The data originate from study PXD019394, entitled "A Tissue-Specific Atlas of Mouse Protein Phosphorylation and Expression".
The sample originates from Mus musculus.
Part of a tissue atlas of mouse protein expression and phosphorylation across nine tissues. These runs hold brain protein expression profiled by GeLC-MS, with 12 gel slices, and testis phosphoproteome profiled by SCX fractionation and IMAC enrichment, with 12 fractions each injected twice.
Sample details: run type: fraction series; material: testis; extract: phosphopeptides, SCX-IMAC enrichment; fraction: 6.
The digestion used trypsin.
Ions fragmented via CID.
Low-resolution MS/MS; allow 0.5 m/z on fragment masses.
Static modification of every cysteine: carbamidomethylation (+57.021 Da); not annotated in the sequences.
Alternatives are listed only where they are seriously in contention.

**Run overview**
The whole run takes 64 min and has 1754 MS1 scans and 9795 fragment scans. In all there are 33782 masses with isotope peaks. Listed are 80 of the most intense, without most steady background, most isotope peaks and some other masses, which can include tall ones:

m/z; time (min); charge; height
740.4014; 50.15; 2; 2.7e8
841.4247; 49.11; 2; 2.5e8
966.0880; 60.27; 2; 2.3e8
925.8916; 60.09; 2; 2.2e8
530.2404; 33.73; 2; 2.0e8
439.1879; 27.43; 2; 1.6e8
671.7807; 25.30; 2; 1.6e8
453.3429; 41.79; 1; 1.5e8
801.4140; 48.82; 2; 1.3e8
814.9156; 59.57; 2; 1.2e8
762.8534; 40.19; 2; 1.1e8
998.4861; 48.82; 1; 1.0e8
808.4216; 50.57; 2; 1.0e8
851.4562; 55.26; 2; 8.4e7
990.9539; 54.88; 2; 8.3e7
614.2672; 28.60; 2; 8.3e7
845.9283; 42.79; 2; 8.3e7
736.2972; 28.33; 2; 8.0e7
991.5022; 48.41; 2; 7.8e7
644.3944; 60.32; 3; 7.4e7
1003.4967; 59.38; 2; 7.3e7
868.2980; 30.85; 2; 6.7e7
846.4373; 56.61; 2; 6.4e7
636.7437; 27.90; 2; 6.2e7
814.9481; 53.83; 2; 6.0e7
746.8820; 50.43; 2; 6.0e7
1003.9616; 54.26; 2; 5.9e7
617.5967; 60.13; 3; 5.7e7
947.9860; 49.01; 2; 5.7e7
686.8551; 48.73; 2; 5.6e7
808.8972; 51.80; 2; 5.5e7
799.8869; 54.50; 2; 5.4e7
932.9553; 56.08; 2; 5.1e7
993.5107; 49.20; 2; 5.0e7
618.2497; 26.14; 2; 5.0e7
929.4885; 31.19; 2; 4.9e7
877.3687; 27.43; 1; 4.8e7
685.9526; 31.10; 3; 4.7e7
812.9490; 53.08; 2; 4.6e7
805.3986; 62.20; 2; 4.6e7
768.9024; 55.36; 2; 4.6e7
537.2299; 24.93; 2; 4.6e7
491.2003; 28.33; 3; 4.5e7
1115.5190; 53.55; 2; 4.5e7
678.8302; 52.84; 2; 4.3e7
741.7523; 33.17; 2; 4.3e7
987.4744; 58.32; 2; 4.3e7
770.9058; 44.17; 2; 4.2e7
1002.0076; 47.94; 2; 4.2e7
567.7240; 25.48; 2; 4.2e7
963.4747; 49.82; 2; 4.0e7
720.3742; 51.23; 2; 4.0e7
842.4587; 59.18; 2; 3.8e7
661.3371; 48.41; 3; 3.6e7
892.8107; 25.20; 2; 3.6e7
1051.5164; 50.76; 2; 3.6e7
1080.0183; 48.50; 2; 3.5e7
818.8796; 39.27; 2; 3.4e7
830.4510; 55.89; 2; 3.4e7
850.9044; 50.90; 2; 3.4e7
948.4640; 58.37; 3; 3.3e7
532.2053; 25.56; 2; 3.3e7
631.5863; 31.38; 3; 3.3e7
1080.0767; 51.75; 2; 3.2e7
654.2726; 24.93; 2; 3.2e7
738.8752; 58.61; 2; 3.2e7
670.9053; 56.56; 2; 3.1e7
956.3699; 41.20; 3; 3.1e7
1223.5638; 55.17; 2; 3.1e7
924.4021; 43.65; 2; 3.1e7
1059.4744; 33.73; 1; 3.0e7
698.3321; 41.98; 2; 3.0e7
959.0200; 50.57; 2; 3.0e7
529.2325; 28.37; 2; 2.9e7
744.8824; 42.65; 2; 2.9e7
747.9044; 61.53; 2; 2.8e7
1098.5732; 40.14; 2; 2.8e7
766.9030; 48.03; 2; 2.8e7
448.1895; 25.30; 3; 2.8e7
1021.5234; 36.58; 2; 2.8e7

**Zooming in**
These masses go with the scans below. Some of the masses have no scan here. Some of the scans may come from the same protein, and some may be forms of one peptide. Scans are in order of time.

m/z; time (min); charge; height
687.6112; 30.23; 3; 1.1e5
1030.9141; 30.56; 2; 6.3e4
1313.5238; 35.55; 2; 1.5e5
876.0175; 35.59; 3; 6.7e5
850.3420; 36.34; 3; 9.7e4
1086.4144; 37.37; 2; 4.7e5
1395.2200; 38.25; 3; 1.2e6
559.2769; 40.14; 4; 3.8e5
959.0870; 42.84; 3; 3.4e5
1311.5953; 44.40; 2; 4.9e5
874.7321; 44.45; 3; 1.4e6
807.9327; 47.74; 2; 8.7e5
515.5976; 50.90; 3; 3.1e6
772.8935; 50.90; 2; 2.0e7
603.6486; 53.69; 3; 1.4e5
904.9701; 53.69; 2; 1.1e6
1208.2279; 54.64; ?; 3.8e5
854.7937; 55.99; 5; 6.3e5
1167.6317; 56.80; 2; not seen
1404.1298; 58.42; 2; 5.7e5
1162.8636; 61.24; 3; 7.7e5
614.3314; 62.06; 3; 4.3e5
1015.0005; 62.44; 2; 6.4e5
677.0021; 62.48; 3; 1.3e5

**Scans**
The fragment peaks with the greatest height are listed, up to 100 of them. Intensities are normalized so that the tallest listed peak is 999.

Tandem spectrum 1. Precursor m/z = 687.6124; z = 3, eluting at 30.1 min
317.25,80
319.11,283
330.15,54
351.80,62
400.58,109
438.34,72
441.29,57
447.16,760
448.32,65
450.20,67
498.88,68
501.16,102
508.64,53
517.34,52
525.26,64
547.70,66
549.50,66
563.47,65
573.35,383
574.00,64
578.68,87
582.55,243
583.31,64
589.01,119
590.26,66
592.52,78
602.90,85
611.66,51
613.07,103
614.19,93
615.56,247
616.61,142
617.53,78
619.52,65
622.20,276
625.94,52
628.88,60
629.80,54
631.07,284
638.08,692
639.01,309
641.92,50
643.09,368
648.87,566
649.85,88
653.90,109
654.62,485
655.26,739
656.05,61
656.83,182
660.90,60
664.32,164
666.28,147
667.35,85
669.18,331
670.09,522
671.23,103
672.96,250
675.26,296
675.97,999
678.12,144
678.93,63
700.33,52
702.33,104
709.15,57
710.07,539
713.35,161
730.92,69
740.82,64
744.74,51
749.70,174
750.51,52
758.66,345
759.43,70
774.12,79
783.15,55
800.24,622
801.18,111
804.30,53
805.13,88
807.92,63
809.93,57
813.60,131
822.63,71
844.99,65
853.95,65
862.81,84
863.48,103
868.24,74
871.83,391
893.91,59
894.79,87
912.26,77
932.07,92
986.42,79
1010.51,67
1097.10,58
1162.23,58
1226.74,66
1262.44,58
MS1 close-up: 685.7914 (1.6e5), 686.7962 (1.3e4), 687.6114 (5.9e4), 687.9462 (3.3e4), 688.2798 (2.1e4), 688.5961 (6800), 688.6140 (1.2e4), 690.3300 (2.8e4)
Explained peaks: 447.16 = y4; 655.26 = parent-H3PO4^3; 800.24 = y7; 871.83 = b15^2; 758.66 = b13^2 or b14-H3PO4^2; 675.26 = b12^2; 631.07 = b11^2; 319.11 = y3; 622.20 = b11-H2O^2; 582.55 = b11-H3PO4^2; 713.35 = y6; 801.18 = y7+i; 400.58 = y7^2; 702.33 = y7-H3PO4; 501.16 = y9^2; 894.79 = b17-H3PO4^2; 862.81 = b15-H2O^2; 448.32 = y4+i; 807.92 = b14^2; 351.80 = y7-H3PO4^2; 1162.23 = b10; 709.15 = b13-H3PO4^2; 625.94 = b12-H3PO4^2
What it could be:
- EKGYAT[Phospho]DESTVSS[Phospho]VQGSR, probability 60%
- EKGYATDES[Phospho]TVSS[Phospho]VQGSR, probability 25%
- EKGY[Phospho]ATDESTVSS[Phospho]VQGSR, probability 5%
The peaks do not settle the modification site.
Protein: RNA-binding protein FXR1 (Fxr1, Q61584)

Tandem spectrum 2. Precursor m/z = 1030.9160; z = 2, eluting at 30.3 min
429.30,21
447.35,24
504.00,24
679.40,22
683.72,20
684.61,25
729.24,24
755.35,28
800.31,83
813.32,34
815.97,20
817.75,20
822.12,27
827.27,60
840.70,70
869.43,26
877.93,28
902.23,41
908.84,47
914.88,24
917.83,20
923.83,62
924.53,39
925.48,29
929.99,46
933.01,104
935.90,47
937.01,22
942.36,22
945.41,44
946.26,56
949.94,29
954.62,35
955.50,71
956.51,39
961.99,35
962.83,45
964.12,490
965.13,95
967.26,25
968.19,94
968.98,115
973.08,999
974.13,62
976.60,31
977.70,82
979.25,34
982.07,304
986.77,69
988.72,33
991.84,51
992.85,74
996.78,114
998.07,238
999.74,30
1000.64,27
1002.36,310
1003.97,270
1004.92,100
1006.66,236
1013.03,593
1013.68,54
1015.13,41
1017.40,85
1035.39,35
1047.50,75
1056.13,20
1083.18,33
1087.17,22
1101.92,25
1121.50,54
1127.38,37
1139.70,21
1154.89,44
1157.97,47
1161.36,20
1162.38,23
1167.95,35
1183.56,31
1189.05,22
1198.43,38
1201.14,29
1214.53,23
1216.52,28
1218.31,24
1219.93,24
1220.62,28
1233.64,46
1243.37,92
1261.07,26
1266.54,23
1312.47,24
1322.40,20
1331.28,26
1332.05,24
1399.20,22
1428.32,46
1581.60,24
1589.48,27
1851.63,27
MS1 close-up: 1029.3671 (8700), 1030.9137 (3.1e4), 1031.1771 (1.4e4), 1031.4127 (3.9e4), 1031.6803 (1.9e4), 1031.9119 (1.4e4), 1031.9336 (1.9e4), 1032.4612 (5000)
Explained peaks: 982.07 = parent-H3PO4^2; 1243.37 = b11-H2O; 800.31 = y7; 827.27 = b7-H2O; 946.26 = a8; 1233.64 = y12-H3PO4; 1198.43 = y11-H2O; 1216.52 = y11; 447.35 = y4; 1162.38 = b10; 429.30 = y4-H2O
What it could be:
- EKGY[Phospho]ATDESTVS[Phospho]SVQGSR, probability 55%
- EKGY[Phospho]ATDESTVSS[Phospho]VQGSR, probability 25%
- EKGY[Phospho]ATDESTVSSVQGS[Phospho]R, probability 5%
The peaks do not settle the modification site.
Protein: RNA-binding protein FXR1 (Fxr1, Q61584)

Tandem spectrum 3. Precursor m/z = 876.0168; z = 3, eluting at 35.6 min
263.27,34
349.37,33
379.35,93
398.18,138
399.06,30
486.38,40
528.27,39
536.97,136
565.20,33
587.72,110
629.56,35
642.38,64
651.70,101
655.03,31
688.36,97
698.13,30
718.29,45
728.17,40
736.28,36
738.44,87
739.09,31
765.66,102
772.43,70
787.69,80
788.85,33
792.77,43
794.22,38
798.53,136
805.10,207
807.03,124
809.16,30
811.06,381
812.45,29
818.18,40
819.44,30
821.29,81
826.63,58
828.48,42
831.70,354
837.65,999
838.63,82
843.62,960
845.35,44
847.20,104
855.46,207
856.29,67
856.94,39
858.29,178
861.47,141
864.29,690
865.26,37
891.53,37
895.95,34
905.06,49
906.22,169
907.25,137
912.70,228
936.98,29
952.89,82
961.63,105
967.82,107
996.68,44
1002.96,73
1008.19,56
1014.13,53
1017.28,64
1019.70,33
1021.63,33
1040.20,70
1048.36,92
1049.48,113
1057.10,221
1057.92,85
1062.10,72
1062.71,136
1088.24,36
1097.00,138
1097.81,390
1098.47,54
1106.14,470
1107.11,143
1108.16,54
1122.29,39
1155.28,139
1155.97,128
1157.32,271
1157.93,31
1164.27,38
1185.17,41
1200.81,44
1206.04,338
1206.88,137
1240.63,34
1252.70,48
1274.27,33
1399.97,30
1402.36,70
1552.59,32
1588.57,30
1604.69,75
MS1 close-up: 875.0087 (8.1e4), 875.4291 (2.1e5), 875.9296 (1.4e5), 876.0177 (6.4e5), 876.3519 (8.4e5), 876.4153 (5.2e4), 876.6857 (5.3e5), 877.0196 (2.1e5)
Explained peaks: 843.62 = parent-H3PO4^3; 1106.14 = y19^2; 1206.04 = y21^2; 1157.32 = y21-H3PO4^2; 912.70 = y17-H3PO4^2; 1057.10 = y19-H3PO4^2; 1155.28 = y20^2; 398.18 = b4-H2O; 1097.00 = y19-H2O^2; 536.97 = y10^2; 587.72 = y11^2; 961.63 = y17^2; 651.70 = y12^2 or y18-H3PO4^3; 688.36 = b6-NH3; 379.35 = y7^2; 821.29 = y15^2 or b14^2; 642.38 = y6; 905.06 = y16^2; 1240.63 = b22^2; 399.06 = b4-H2O+i
What it could be:
- NTTVCEIS[Phospho]S[Phospho]GDETSDIDRPGGQK, probability 85%
- NTTVCEIS[Phospho]SGDET[Phospho]SDIDRPGGQK, probability 5%
The peaks do not settle the modification site.
Protein: Germ cell nuclear acidic protein (Gcna, A0A1D9BZF0)

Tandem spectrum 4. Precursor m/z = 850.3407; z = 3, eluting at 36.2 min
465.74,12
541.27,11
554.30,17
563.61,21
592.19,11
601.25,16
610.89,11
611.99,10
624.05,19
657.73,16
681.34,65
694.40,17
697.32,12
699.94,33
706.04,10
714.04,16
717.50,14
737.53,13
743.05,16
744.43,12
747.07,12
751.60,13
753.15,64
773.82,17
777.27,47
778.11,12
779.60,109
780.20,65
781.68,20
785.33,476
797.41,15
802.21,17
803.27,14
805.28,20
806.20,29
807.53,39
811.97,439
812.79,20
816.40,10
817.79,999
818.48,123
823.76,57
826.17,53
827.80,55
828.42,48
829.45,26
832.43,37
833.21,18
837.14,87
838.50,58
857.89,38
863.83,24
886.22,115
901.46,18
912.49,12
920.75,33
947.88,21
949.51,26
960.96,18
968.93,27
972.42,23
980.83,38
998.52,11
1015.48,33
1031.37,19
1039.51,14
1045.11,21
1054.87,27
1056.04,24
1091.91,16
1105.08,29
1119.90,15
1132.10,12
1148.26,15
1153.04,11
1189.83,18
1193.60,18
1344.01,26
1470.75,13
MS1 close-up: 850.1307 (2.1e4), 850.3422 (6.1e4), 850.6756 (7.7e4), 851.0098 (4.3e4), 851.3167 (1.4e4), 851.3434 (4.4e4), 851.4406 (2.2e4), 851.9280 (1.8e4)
Explained peaks: no assignments
What it could be: none found

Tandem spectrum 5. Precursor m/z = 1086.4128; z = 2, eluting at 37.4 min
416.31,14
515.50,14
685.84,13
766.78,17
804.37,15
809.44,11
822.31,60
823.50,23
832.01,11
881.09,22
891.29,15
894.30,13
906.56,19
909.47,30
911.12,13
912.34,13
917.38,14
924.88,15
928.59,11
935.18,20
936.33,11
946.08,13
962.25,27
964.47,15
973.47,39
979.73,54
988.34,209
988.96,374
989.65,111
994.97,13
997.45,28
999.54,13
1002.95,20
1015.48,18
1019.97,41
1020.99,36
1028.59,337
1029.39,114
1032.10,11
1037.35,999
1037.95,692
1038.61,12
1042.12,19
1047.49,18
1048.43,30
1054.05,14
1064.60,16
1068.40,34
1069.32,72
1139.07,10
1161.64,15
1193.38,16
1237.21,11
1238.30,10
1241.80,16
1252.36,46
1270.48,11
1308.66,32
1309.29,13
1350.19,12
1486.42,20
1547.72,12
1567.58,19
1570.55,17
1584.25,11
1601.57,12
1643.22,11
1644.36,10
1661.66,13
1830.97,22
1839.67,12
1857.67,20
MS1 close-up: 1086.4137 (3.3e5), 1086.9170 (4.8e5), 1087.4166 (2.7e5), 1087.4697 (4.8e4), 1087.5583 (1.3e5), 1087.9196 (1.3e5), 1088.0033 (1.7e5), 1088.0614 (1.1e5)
Explained peaks: 1037.35 = parent-H3PO4^2; 822.31 = y7; 1252.36 = b12-H3PO4; 1308.66 = y11; 962.25 = b9-NH3; 823.50 = y7+i; 1830.97 = y17-H3PO4
What it could be:
- SRATGS[Phospho]GS[Phospho]DEEISECLGEK, probability 50%
- S[Phospho]RATGSGS[Phospho]DEEISECLGEK, probability 20%
- S[Phospho]RATGS[Phospho]GSDEEISECLGEK, probability 15%
- S[Phospho]RAT[Phospho]GSGSDEEISECLGEK, probability 5%
The peaks do not settle the modification site.
Protein: Centrosome-associated protein 350 (Cep350, E9Q309)

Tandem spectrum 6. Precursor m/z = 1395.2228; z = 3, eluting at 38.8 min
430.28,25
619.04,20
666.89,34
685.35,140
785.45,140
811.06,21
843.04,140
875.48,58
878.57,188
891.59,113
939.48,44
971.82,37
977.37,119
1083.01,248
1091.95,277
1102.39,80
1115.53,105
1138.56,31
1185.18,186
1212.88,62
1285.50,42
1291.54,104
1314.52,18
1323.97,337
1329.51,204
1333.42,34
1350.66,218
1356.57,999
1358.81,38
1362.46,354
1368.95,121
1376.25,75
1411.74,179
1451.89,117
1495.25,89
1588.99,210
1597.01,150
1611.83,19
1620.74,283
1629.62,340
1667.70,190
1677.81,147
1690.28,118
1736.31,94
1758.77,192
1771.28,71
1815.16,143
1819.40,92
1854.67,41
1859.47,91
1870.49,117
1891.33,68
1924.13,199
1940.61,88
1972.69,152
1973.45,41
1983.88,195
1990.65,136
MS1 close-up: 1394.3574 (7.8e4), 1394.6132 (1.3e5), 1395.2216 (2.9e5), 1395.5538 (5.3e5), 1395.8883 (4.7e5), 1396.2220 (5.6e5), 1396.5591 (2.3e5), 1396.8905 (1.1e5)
Explained peaks: 1362.46 = parent-H3PO4^3; 1091.95 = y20^2; 1329.51 = b26-H3PO4^2; 1983.88 = b18-H2O; 1667.70 = y14; 878.57 = y16-H3PO4^2; 1185.18 = y22^2; 785.45 = y14-H3PO4^2; 843.04 = y15-H3PO4^2; 685.35 = y6-H2O or b12^2; 1990.65 = b36^2; 1368.95 = b26-H2O^2; 1451.89 = y27^2; 1115.53 = b21^2 or y10-H2O; 1819.40 = b33^2; 1495.25 = y28^2; 875.48 = y8; 939.48 = b8; 1285.50 = b25-H2O^2; 1854.67 = b17-H2O; 430.28 = y4-H2O
What it could be:
- FTGYQTIQQQSSSETEGEGGNTADAS[Phospho]S[Phospho]EEEGDRVEDGK, probability 55%
- FTGYQTIQQQSSSETEGEGGNT[Phospho]ADASS[Phospho]EEEGDRVEDGK, probability 10%
- FTGYQTIQQQSSSETEGEGGNT[Phospho]ADAS[Phospho]SEEEGDRVEDGK, probability 10%
The peaks do not settle the modification site.
Protein: Hepatoma-derived growth factor-related protein 3 (Hdgfl3, Q9JMG7), if the peptide is right

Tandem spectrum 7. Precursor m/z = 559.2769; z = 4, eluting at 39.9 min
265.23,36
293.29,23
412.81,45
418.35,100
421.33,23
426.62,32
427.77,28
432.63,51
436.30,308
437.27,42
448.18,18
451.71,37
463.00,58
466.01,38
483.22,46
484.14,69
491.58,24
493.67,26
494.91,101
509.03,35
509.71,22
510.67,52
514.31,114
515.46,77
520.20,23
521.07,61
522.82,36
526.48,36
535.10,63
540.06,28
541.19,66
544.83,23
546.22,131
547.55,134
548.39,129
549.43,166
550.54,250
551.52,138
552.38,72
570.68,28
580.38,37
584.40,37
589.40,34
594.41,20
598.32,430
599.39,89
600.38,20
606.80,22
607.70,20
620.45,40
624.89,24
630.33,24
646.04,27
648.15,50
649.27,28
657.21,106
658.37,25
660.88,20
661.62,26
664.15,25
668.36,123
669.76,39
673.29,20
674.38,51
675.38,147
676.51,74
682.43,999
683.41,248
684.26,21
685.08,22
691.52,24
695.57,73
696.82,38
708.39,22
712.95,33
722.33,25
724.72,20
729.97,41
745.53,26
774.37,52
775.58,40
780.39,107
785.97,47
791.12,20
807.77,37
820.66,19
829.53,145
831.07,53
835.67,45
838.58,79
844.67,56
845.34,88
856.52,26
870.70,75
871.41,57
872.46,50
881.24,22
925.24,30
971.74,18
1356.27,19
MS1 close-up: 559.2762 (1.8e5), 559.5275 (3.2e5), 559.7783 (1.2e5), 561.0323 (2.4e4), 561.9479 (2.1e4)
Explained peaks: 682.43 = b14^2; 598.32 = b12^2; 436.30 = y8^2; 675.38 = y6; 546.22 = y5; 668.36 = y13-NH3^2 or y13-H2O^2; 780.39 = b16^2; 418.35 = y4; 845.34 = b17^2; 676.51 = y6+i; 871.41 = y8; 774.37 = y7; 708.39 = b7
What it could be:
- S[Phospho]ETAPAASSTLVPAPVEKPSSK, probability 60%
- SET[Phospho]APAASSTLVPAPVEKPSSK, probability 20%
The peaks do not settle the modification site.
Protein: Histone H1t (H1-6, Q07133), if the peptide is right

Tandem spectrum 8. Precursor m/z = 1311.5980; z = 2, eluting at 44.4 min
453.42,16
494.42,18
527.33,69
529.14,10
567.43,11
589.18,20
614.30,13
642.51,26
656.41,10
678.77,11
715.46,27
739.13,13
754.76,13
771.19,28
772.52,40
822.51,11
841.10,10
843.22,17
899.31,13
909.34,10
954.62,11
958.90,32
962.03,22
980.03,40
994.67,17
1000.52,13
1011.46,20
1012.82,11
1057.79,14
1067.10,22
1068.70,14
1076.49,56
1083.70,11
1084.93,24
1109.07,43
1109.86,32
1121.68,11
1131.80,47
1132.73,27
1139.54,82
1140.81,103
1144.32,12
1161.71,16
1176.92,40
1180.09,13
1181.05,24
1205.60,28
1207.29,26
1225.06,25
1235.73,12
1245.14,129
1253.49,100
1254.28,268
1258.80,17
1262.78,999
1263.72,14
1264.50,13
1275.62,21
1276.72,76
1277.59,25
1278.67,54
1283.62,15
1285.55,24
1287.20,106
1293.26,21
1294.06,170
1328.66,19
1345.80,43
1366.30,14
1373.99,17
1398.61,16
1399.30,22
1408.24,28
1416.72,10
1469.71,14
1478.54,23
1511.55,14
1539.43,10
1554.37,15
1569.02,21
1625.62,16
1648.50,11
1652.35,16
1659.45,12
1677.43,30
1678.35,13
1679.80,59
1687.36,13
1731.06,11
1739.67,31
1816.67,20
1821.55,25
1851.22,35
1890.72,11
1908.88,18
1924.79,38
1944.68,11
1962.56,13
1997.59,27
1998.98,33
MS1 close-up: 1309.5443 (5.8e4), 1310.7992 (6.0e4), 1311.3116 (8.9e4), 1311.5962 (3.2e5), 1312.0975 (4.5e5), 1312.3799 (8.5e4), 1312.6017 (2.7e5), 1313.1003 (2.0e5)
Explained peaks: 1262.78 = parent-H3PO4^2; 1254.28 = y23^2; 1294.06 = y12-H3PO4; 1245.14 = y23-H2O^2; 1276.72 = y11; 527.33 = y5; 772.52 = b7; 1851.22 = y17; 715.46 = b6; 642.51 = y6; 1277.59 = y11+i; 1084.93 = b21-H3PO4^2
What it could be:
- DEVQNEGTAAESDS[Phospho]PLKEDGLLPK, probability 90%
- DEVQNEGTAAES[Phospho]DSPLKEDGLLPK, probability 5%
The peaks do not settle the modification site.
Protein: Cell cycle and apoptosis regulator protein 2 (Ccar2, Q8VDP4)

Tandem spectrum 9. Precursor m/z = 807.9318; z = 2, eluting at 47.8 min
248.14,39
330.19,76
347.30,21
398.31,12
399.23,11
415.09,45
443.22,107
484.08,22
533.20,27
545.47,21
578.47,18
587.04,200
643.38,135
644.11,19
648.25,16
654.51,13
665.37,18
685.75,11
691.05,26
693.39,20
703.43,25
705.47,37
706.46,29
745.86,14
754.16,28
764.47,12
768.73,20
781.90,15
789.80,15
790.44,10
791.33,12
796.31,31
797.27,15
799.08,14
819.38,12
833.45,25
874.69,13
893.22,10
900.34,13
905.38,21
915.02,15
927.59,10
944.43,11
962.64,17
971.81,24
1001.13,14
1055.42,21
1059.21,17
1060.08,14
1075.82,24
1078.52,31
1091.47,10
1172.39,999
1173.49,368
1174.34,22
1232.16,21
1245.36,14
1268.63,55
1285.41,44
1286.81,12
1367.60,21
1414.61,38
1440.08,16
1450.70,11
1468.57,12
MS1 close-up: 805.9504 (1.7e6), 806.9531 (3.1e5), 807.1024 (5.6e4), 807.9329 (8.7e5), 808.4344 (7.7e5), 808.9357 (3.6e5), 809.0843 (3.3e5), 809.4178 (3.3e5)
Explained peaks: 1172.39 = y11; 1173.49 = y11+i; 587.04 = y11^2; 643.38 = y12^2; 443.22 = b4; 415.09 = a4; 248.14 = y2; 1414.61 = y13; 705.47 = y7; 533.20 = y5; 833.45 = y8; 1367.60 = b13; 347.30 = y3
What it could be:
- SLEIPLEQGDSVVTK, probability 99%
Protein: RING finger protein 17 (Rnf17, Q99MV7)

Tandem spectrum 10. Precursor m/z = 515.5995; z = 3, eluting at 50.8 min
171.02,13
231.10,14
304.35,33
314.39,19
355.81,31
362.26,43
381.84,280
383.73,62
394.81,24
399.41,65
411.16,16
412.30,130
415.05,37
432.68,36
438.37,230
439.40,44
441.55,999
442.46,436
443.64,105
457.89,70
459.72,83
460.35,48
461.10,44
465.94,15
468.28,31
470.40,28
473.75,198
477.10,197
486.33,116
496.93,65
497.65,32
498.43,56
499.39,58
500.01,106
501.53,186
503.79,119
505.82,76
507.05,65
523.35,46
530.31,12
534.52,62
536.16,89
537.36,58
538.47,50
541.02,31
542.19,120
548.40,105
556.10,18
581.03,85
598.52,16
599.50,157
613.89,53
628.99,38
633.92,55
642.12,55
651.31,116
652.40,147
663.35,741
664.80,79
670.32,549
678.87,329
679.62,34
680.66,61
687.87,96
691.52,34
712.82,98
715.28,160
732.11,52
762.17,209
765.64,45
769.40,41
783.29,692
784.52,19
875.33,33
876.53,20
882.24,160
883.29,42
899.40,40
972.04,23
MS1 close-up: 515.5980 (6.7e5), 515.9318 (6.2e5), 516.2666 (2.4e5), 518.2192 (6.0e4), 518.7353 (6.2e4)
Explained peaks: 441.55 = b9^2; 663.35 = y6; 783.29 = b8; 670.32 = b7; 678.87 = y13-H2O^2; 381.84 = y7^2; 438.37 = y8^2; 762.17 = y7; 473.75 = y9^2; 477.10 = y4; 882.24 = b9; 599.50 = b6; 652.40 = y12^2; 486.33 = b5; 548.40 = y5; 687.87 = y13^2; 499.39 = b10^2; 362.26 = y3; 883.29 = b9+i; 875.33 = y8; 468.28 = b5-H2O
What it could be:
- GLADELALVDADTNK, probability 99%
Protein: L-lactate dehydrogenase C chain (Ldhc, P00342)

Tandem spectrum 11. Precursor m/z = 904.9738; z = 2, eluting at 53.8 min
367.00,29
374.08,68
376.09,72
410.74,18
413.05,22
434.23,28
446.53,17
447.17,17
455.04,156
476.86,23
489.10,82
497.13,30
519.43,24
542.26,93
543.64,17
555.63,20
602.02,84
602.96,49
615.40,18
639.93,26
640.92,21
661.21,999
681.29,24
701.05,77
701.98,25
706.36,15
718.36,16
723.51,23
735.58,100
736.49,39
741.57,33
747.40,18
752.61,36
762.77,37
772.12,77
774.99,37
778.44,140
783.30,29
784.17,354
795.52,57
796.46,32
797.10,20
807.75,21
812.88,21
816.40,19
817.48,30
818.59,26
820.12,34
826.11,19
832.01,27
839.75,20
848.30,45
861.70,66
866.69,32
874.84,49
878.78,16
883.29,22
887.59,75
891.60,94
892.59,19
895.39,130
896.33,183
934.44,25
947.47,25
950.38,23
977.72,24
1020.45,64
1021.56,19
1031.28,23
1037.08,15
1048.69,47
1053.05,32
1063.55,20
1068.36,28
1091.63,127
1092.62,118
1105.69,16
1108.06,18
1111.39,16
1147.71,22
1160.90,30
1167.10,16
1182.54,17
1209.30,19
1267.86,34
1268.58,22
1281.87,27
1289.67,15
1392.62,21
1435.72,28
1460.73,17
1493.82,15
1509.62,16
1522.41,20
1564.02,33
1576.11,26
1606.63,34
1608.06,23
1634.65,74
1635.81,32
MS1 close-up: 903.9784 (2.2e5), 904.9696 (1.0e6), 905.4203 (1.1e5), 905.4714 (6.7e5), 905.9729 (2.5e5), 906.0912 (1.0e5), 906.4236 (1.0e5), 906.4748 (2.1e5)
Explained peaks: 661.21 = y13^2; 784.17 = y15^2; 455.04 = y9^2; 778.44 = y8-NH3; 1091.63 = y11-NH3; 542.26 = y6; 602.02 = b5; 489.10 = b4; 701.05 = b6; 772.12 = b7; 1634.65 = b16; 1020.45 = y10-NH3; 1635.81 = b16+i; 701.98 = b6+i; 681.29 = y7-NH3; 883.29 = b8-H2O; 1021.56 = y10-NH3+i
What it could be:
- [Acetyl]-AEMDLVAELPRPAGAAR, probability 99%
Protein: Phosphopantothenate--cysteine ligase (Ppcs, Q8VDG5)

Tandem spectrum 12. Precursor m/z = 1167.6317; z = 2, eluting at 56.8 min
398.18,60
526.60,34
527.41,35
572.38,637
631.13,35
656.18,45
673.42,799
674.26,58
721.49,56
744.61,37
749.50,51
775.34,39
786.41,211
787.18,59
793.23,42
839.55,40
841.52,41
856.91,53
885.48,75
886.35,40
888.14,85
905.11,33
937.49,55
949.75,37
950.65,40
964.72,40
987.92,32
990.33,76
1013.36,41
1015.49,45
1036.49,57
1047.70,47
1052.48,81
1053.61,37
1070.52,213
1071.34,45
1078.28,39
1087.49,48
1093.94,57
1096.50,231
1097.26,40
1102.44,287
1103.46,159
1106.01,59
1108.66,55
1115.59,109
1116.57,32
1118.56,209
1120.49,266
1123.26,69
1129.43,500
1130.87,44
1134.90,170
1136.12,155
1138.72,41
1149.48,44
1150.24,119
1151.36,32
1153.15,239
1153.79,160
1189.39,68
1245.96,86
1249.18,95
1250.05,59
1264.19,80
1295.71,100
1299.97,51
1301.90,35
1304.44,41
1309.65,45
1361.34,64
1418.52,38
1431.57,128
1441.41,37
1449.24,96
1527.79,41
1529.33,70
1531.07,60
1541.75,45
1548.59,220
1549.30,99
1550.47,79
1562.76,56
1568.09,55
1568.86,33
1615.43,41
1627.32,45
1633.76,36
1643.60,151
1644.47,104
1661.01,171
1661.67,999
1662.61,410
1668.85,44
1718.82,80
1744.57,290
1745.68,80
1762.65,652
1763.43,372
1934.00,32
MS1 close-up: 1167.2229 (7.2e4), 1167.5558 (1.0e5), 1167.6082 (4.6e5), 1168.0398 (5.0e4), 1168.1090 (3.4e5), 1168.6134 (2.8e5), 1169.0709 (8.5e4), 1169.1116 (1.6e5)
Explained peaks: 1661.67 = b15; 673.42 = y6; 1762.65 = b16; 572.38 = y5; 1662.61 = b15+i; 1548.59 = b14; 1070.52 = y10; 786.41 = y7; 1118.56 = y20^2; 1643.60 = b15-H2O; 1431.57 = b13-H2O; 1644.47 = b15-H2O+i; 1295.71 = y12-NH3; 1052.48 = y10-H2O; 885.48 = y8; 674.26 = y6+i; 721.49 = y13^2; 1071.34 = y10+i; 656.18 = y6-NH3; 1013.36 = y9; 886.35 = y8+i; 1633.76 = a15
What it could be:
- VTYTEAEVEELGQVLTPTQVK, probability 90%
Protein: Phosphatidylethanolamine-binding protein 2 (Pbp2, Q8VIN1)

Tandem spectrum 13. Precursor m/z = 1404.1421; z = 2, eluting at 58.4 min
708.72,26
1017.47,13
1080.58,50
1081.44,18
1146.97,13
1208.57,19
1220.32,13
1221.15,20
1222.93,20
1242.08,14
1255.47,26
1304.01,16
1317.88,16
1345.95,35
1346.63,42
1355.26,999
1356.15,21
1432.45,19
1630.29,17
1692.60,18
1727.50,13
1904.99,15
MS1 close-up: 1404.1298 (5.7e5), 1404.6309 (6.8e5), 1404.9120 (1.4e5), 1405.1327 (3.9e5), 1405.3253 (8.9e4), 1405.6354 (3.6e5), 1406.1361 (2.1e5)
Explained peaks: 1355.26 = parent-H3PO4^2; 1080.58 = y9; 1255.47 = y21-H3PO4^2; 1208.57 = y10; 1081.44 = y9+i; 1017.47 = b9-H3PO4
What it could be:
- SLS[Phospho]FEMQPDELLEKPMSPMQYAR, probability 70%
- S[Phospho]LSFEMQPDELLEKPMSPMQYAR, probability 20%
The peaks do not settle the modification site.
Protein: Influenza virus NS1A-binding protein homolog (Ivns1abp, Q920Q8)

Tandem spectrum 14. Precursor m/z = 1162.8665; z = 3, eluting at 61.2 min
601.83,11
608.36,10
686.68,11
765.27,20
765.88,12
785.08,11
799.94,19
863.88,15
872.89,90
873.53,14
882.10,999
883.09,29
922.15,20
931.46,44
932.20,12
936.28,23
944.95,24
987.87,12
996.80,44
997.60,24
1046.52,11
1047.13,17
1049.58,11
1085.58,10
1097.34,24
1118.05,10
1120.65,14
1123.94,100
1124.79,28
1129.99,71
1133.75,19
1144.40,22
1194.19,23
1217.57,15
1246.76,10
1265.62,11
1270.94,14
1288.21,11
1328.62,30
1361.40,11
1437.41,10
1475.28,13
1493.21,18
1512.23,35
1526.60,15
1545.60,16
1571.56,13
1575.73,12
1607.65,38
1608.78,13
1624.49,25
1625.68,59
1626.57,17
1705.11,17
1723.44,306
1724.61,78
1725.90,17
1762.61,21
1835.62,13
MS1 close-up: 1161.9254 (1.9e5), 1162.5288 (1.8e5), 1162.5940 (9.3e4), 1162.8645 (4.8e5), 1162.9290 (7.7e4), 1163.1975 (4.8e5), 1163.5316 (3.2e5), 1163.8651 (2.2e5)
Explained peaks: 882.10 = y16^2; 1723.44 = b15; 872.89 = y16-H2O^2; 1724.61 = b15+i; 1129.99 = parent-H3PO4^3; 1625.68 = b15-H3PO4; 996.80 = y18^2; 931.46 = y17^2; 1512.23 = y27^2; 1328.62 = y24^2; 1624.49 = b14; 944.95 = b8; 1762.61 = y16; 1626.57 = b15-H3PO4+i
What it could be:
- AHSS[Phospho]S[Phospho]SLDSQSFVMVPPTDEVAQNLHTLISK via the M+1 peak, probability 15%
- AHS[Phospho]SS[Phospho]SLDSQSFVMVPPTDEVAQNLHTLISK via the M+1 peak, probability 15%
- AHSS[Phospho]SS[Phospho]LDSQSFVMVPPTDEVAQNLHTLISK via the M+1 peak, probability 15%
- AHS[Phospho]SSS[Phospho]LDSQSFVMVPPTDEVAQNLHTLISK via the M+1 peak, probability 15%
The peaks do not settle the modification site.
Protein: Spatacsin (Spg11, Q3UHA3), if the peptide is right

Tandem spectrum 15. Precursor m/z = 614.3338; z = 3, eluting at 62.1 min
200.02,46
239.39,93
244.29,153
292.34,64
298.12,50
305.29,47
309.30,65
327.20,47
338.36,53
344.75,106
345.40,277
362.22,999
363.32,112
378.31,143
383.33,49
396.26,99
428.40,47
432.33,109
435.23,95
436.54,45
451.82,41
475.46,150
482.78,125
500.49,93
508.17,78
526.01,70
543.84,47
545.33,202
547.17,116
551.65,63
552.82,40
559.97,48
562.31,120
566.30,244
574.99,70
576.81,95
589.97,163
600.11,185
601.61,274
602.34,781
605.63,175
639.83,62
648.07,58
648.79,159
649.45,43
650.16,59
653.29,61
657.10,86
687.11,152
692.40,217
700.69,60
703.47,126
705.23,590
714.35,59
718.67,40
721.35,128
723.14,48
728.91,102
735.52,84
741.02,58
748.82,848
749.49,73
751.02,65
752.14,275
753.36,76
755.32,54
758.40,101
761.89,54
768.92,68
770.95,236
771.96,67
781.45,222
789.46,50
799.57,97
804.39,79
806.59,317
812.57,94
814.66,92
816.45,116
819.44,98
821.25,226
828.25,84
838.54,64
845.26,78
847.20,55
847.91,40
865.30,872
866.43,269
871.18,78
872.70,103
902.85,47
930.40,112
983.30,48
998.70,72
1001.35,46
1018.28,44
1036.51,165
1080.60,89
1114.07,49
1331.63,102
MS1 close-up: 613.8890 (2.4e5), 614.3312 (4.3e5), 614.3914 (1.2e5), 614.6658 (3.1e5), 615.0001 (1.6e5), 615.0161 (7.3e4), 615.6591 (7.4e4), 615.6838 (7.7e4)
Explained peaks: 748.82 = b14^2; 705.23 = b13^2; 806.59 = y15^2; 566.30 = b11-H2O^2; 770.95 = y14^2; 692.40 = y6; 545.33 = y5; 1036.51 = b10; 648.79 = b12^2; 244.29 = y2; 475.46 = y9^2 or b9^2; 432.33 = y4; 396.26 = b4-H2O; 799.57 = b15^2; 657.10 = y12^2; 871.18 = y16^2; 639.83 = b12-H2O^2; 714.35 = y13^2; 755.32 = b7; 327.20 = y3-H2O; 543.84 = y10^2; 847.91 = b16^2
What it could be:
- [Carbamyl]-GEALDLLHGSLFLSTPK, probability 70%
Protein: L-lactate dehydrogenase C chain (Ldhc, P00342), if the peptide is right

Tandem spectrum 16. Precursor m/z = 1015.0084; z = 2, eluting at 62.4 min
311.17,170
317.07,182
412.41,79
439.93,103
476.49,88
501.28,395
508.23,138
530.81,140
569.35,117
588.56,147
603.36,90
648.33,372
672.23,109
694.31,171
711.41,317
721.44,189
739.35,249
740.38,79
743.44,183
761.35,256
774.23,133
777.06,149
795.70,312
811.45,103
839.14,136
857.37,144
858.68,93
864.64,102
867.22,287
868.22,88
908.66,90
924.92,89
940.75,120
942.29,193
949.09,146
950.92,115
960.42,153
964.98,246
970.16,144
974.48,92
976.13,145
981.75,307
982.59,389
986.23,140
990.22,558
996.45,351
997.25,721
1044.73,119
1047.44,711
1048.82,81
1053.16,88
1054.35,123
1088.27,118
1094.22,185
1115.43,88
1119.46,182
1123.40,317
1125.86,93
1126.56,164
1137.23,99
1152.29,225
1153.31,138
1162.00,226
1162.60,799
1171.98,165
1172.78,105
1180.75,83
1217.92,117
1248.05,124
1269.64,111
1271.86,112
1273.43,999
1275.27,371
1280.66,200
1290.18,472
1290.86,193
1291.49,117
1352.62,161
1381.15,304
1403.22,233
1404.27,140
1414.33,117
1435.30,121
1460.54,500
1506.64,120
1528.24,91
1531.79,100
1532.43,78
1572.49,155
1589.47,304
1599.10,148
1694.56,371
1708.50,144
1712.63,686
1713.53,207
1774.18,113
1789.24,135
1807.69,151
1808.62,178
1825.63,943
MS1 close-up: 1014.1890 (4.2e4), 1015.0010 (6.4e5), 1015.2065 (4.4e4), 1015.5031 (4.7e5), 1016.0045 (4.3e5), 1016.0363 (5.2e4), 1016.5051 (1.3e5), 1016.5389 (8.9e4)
Explained peaks: 1825.63 = b16; 1162.60 = y11; 1047.44 = y10; 1712.63 = b15; 990.22 = y9; 1460.54 = y14; 1290.18 = y12; 501.28 = y5; 648.33 = y6; 1694.56 = b15-H2O; 795.70 = y15^2; 1589.47 = y15; 867.22 = b7; 761.35 = y7; 739.35 = b6; 1713.53 = b15+i; 317.07 = y3; 1808.62 = b16-H2O+i; 311.17 = b2; 1807.69 = b16-H2O; 839.14 = a7; 439.93 = b3; 868.22 = b7+i; 740.38 = b6+i
What it could be:
- YFEEGLQDGNDIFALLGK, probability 99%
Protein: Tetratricopeptide repeat protein 21B (Ttc21b, Q0HA38)

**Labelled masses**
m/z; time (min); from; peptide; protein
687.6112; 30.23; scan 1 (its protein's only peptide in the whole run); EKGYAT[Phospho]DESTVSS[Phospho]VQGSR (site uncertain); Fxr1 (rests on one peptide)
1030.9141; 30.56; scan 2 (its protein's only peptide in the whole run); EKGY[Phospho]ATDESTVS[Phospho]SVQGSR (site uncertain); Fxr1 (rests on one peptide)
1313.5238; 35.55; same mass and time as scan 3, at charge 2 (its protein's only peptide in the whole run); NTTVCEIS[Phospho]S[Phospho]GDETSDIDRPGGQK (site uncertain); Gcna (rests on one peptide)
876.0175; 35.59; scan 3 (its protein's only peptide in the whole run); NTTVCEIS[Phospho]S[Phospho]GDETSDIDRPGGQK (site uncertain); Gcna (rests on one peptide)
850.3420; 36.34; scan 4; unassigned; -
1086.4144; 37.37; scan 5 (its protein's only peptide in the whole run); SRATGS[Phospho]GS[Phospho]DEEISECLGEK (site uncertain); Cep350 (rests on one peptide)
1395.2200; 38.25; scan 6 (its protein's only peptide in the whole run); FTGYQTIQQQSSSETEGEGGNTADAS[Phospho]S[Phospho]EEEGDRVEDGK (uncertain); Hdgfl3, if the peptide is right (rests on one peptide)
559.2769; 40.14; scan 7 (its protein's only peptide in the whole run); S[Phospho]ETAPAASSTLVPAPVEKPSSK (uncertain); H1-6, if the peptide is right (rests on one peptide)
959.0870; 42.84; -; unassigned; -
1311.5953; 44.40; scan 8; DEVQNEGTAAESDS[Phospho]PLKEDGLLPK (site uncertain); Ccar2
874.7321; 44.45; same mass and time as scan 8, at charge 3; DEVQNEGTAAESDS[Phospho]PLKEDGLLPK (site uncertain); Ccar2
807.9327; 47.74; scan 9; SLEIPLEQGDSVVTK; Rnf17
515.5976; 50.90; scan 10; GLADELALVDADTNK; Ldhc
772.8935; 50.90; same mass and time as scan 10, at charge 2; GLADELALVDADTNK; Ldhc
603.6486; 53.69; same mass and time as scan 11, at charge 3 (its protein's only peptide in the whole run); [Acetyl]-AEMDLVAELPRPAGAAR; Ppcs (rests on one peptide)
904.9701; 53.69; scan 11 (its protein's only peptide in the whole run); [Acetyl]-AEMDLVAELPRPAGAAR; Ppcs (rests on one peptide)
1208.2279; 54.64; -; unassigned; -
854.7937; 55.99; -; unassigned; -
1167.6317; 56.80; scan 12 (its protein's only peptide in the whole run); VTYTEAEVEELGQVLTPTQVK; Pbp2 (rests on one peptide)
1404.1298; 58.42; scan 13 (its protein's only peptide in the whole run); SLS[Phospho]FEMQPDELLEKPMSPMQYAR (site uncertain); Ivns1abp (rests on one peptide)
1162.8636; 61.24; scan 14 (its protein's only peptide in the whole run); AHSS[Phospho]S[Phospho]SLDSQSFVMVPPTDEVAQNLHTLISK via the M+1 peak (only a guess); Spg11, if the peptide is right (rests on one peptide)
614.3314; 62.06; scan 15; [Carbamyl]-GEALDLLHGSLFLSTPK (uncertain); Ldhc, if the peptide is right
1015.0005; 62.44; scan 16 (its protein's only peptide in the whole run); YFEEGLQDGNDIFALLGK; Ttc21b (rests on one peptide)
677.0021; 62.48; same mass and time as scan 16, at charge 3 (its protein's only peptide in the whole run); YFEEGLQDGNDIFALLGK; Ttc21b (rests on one peptide)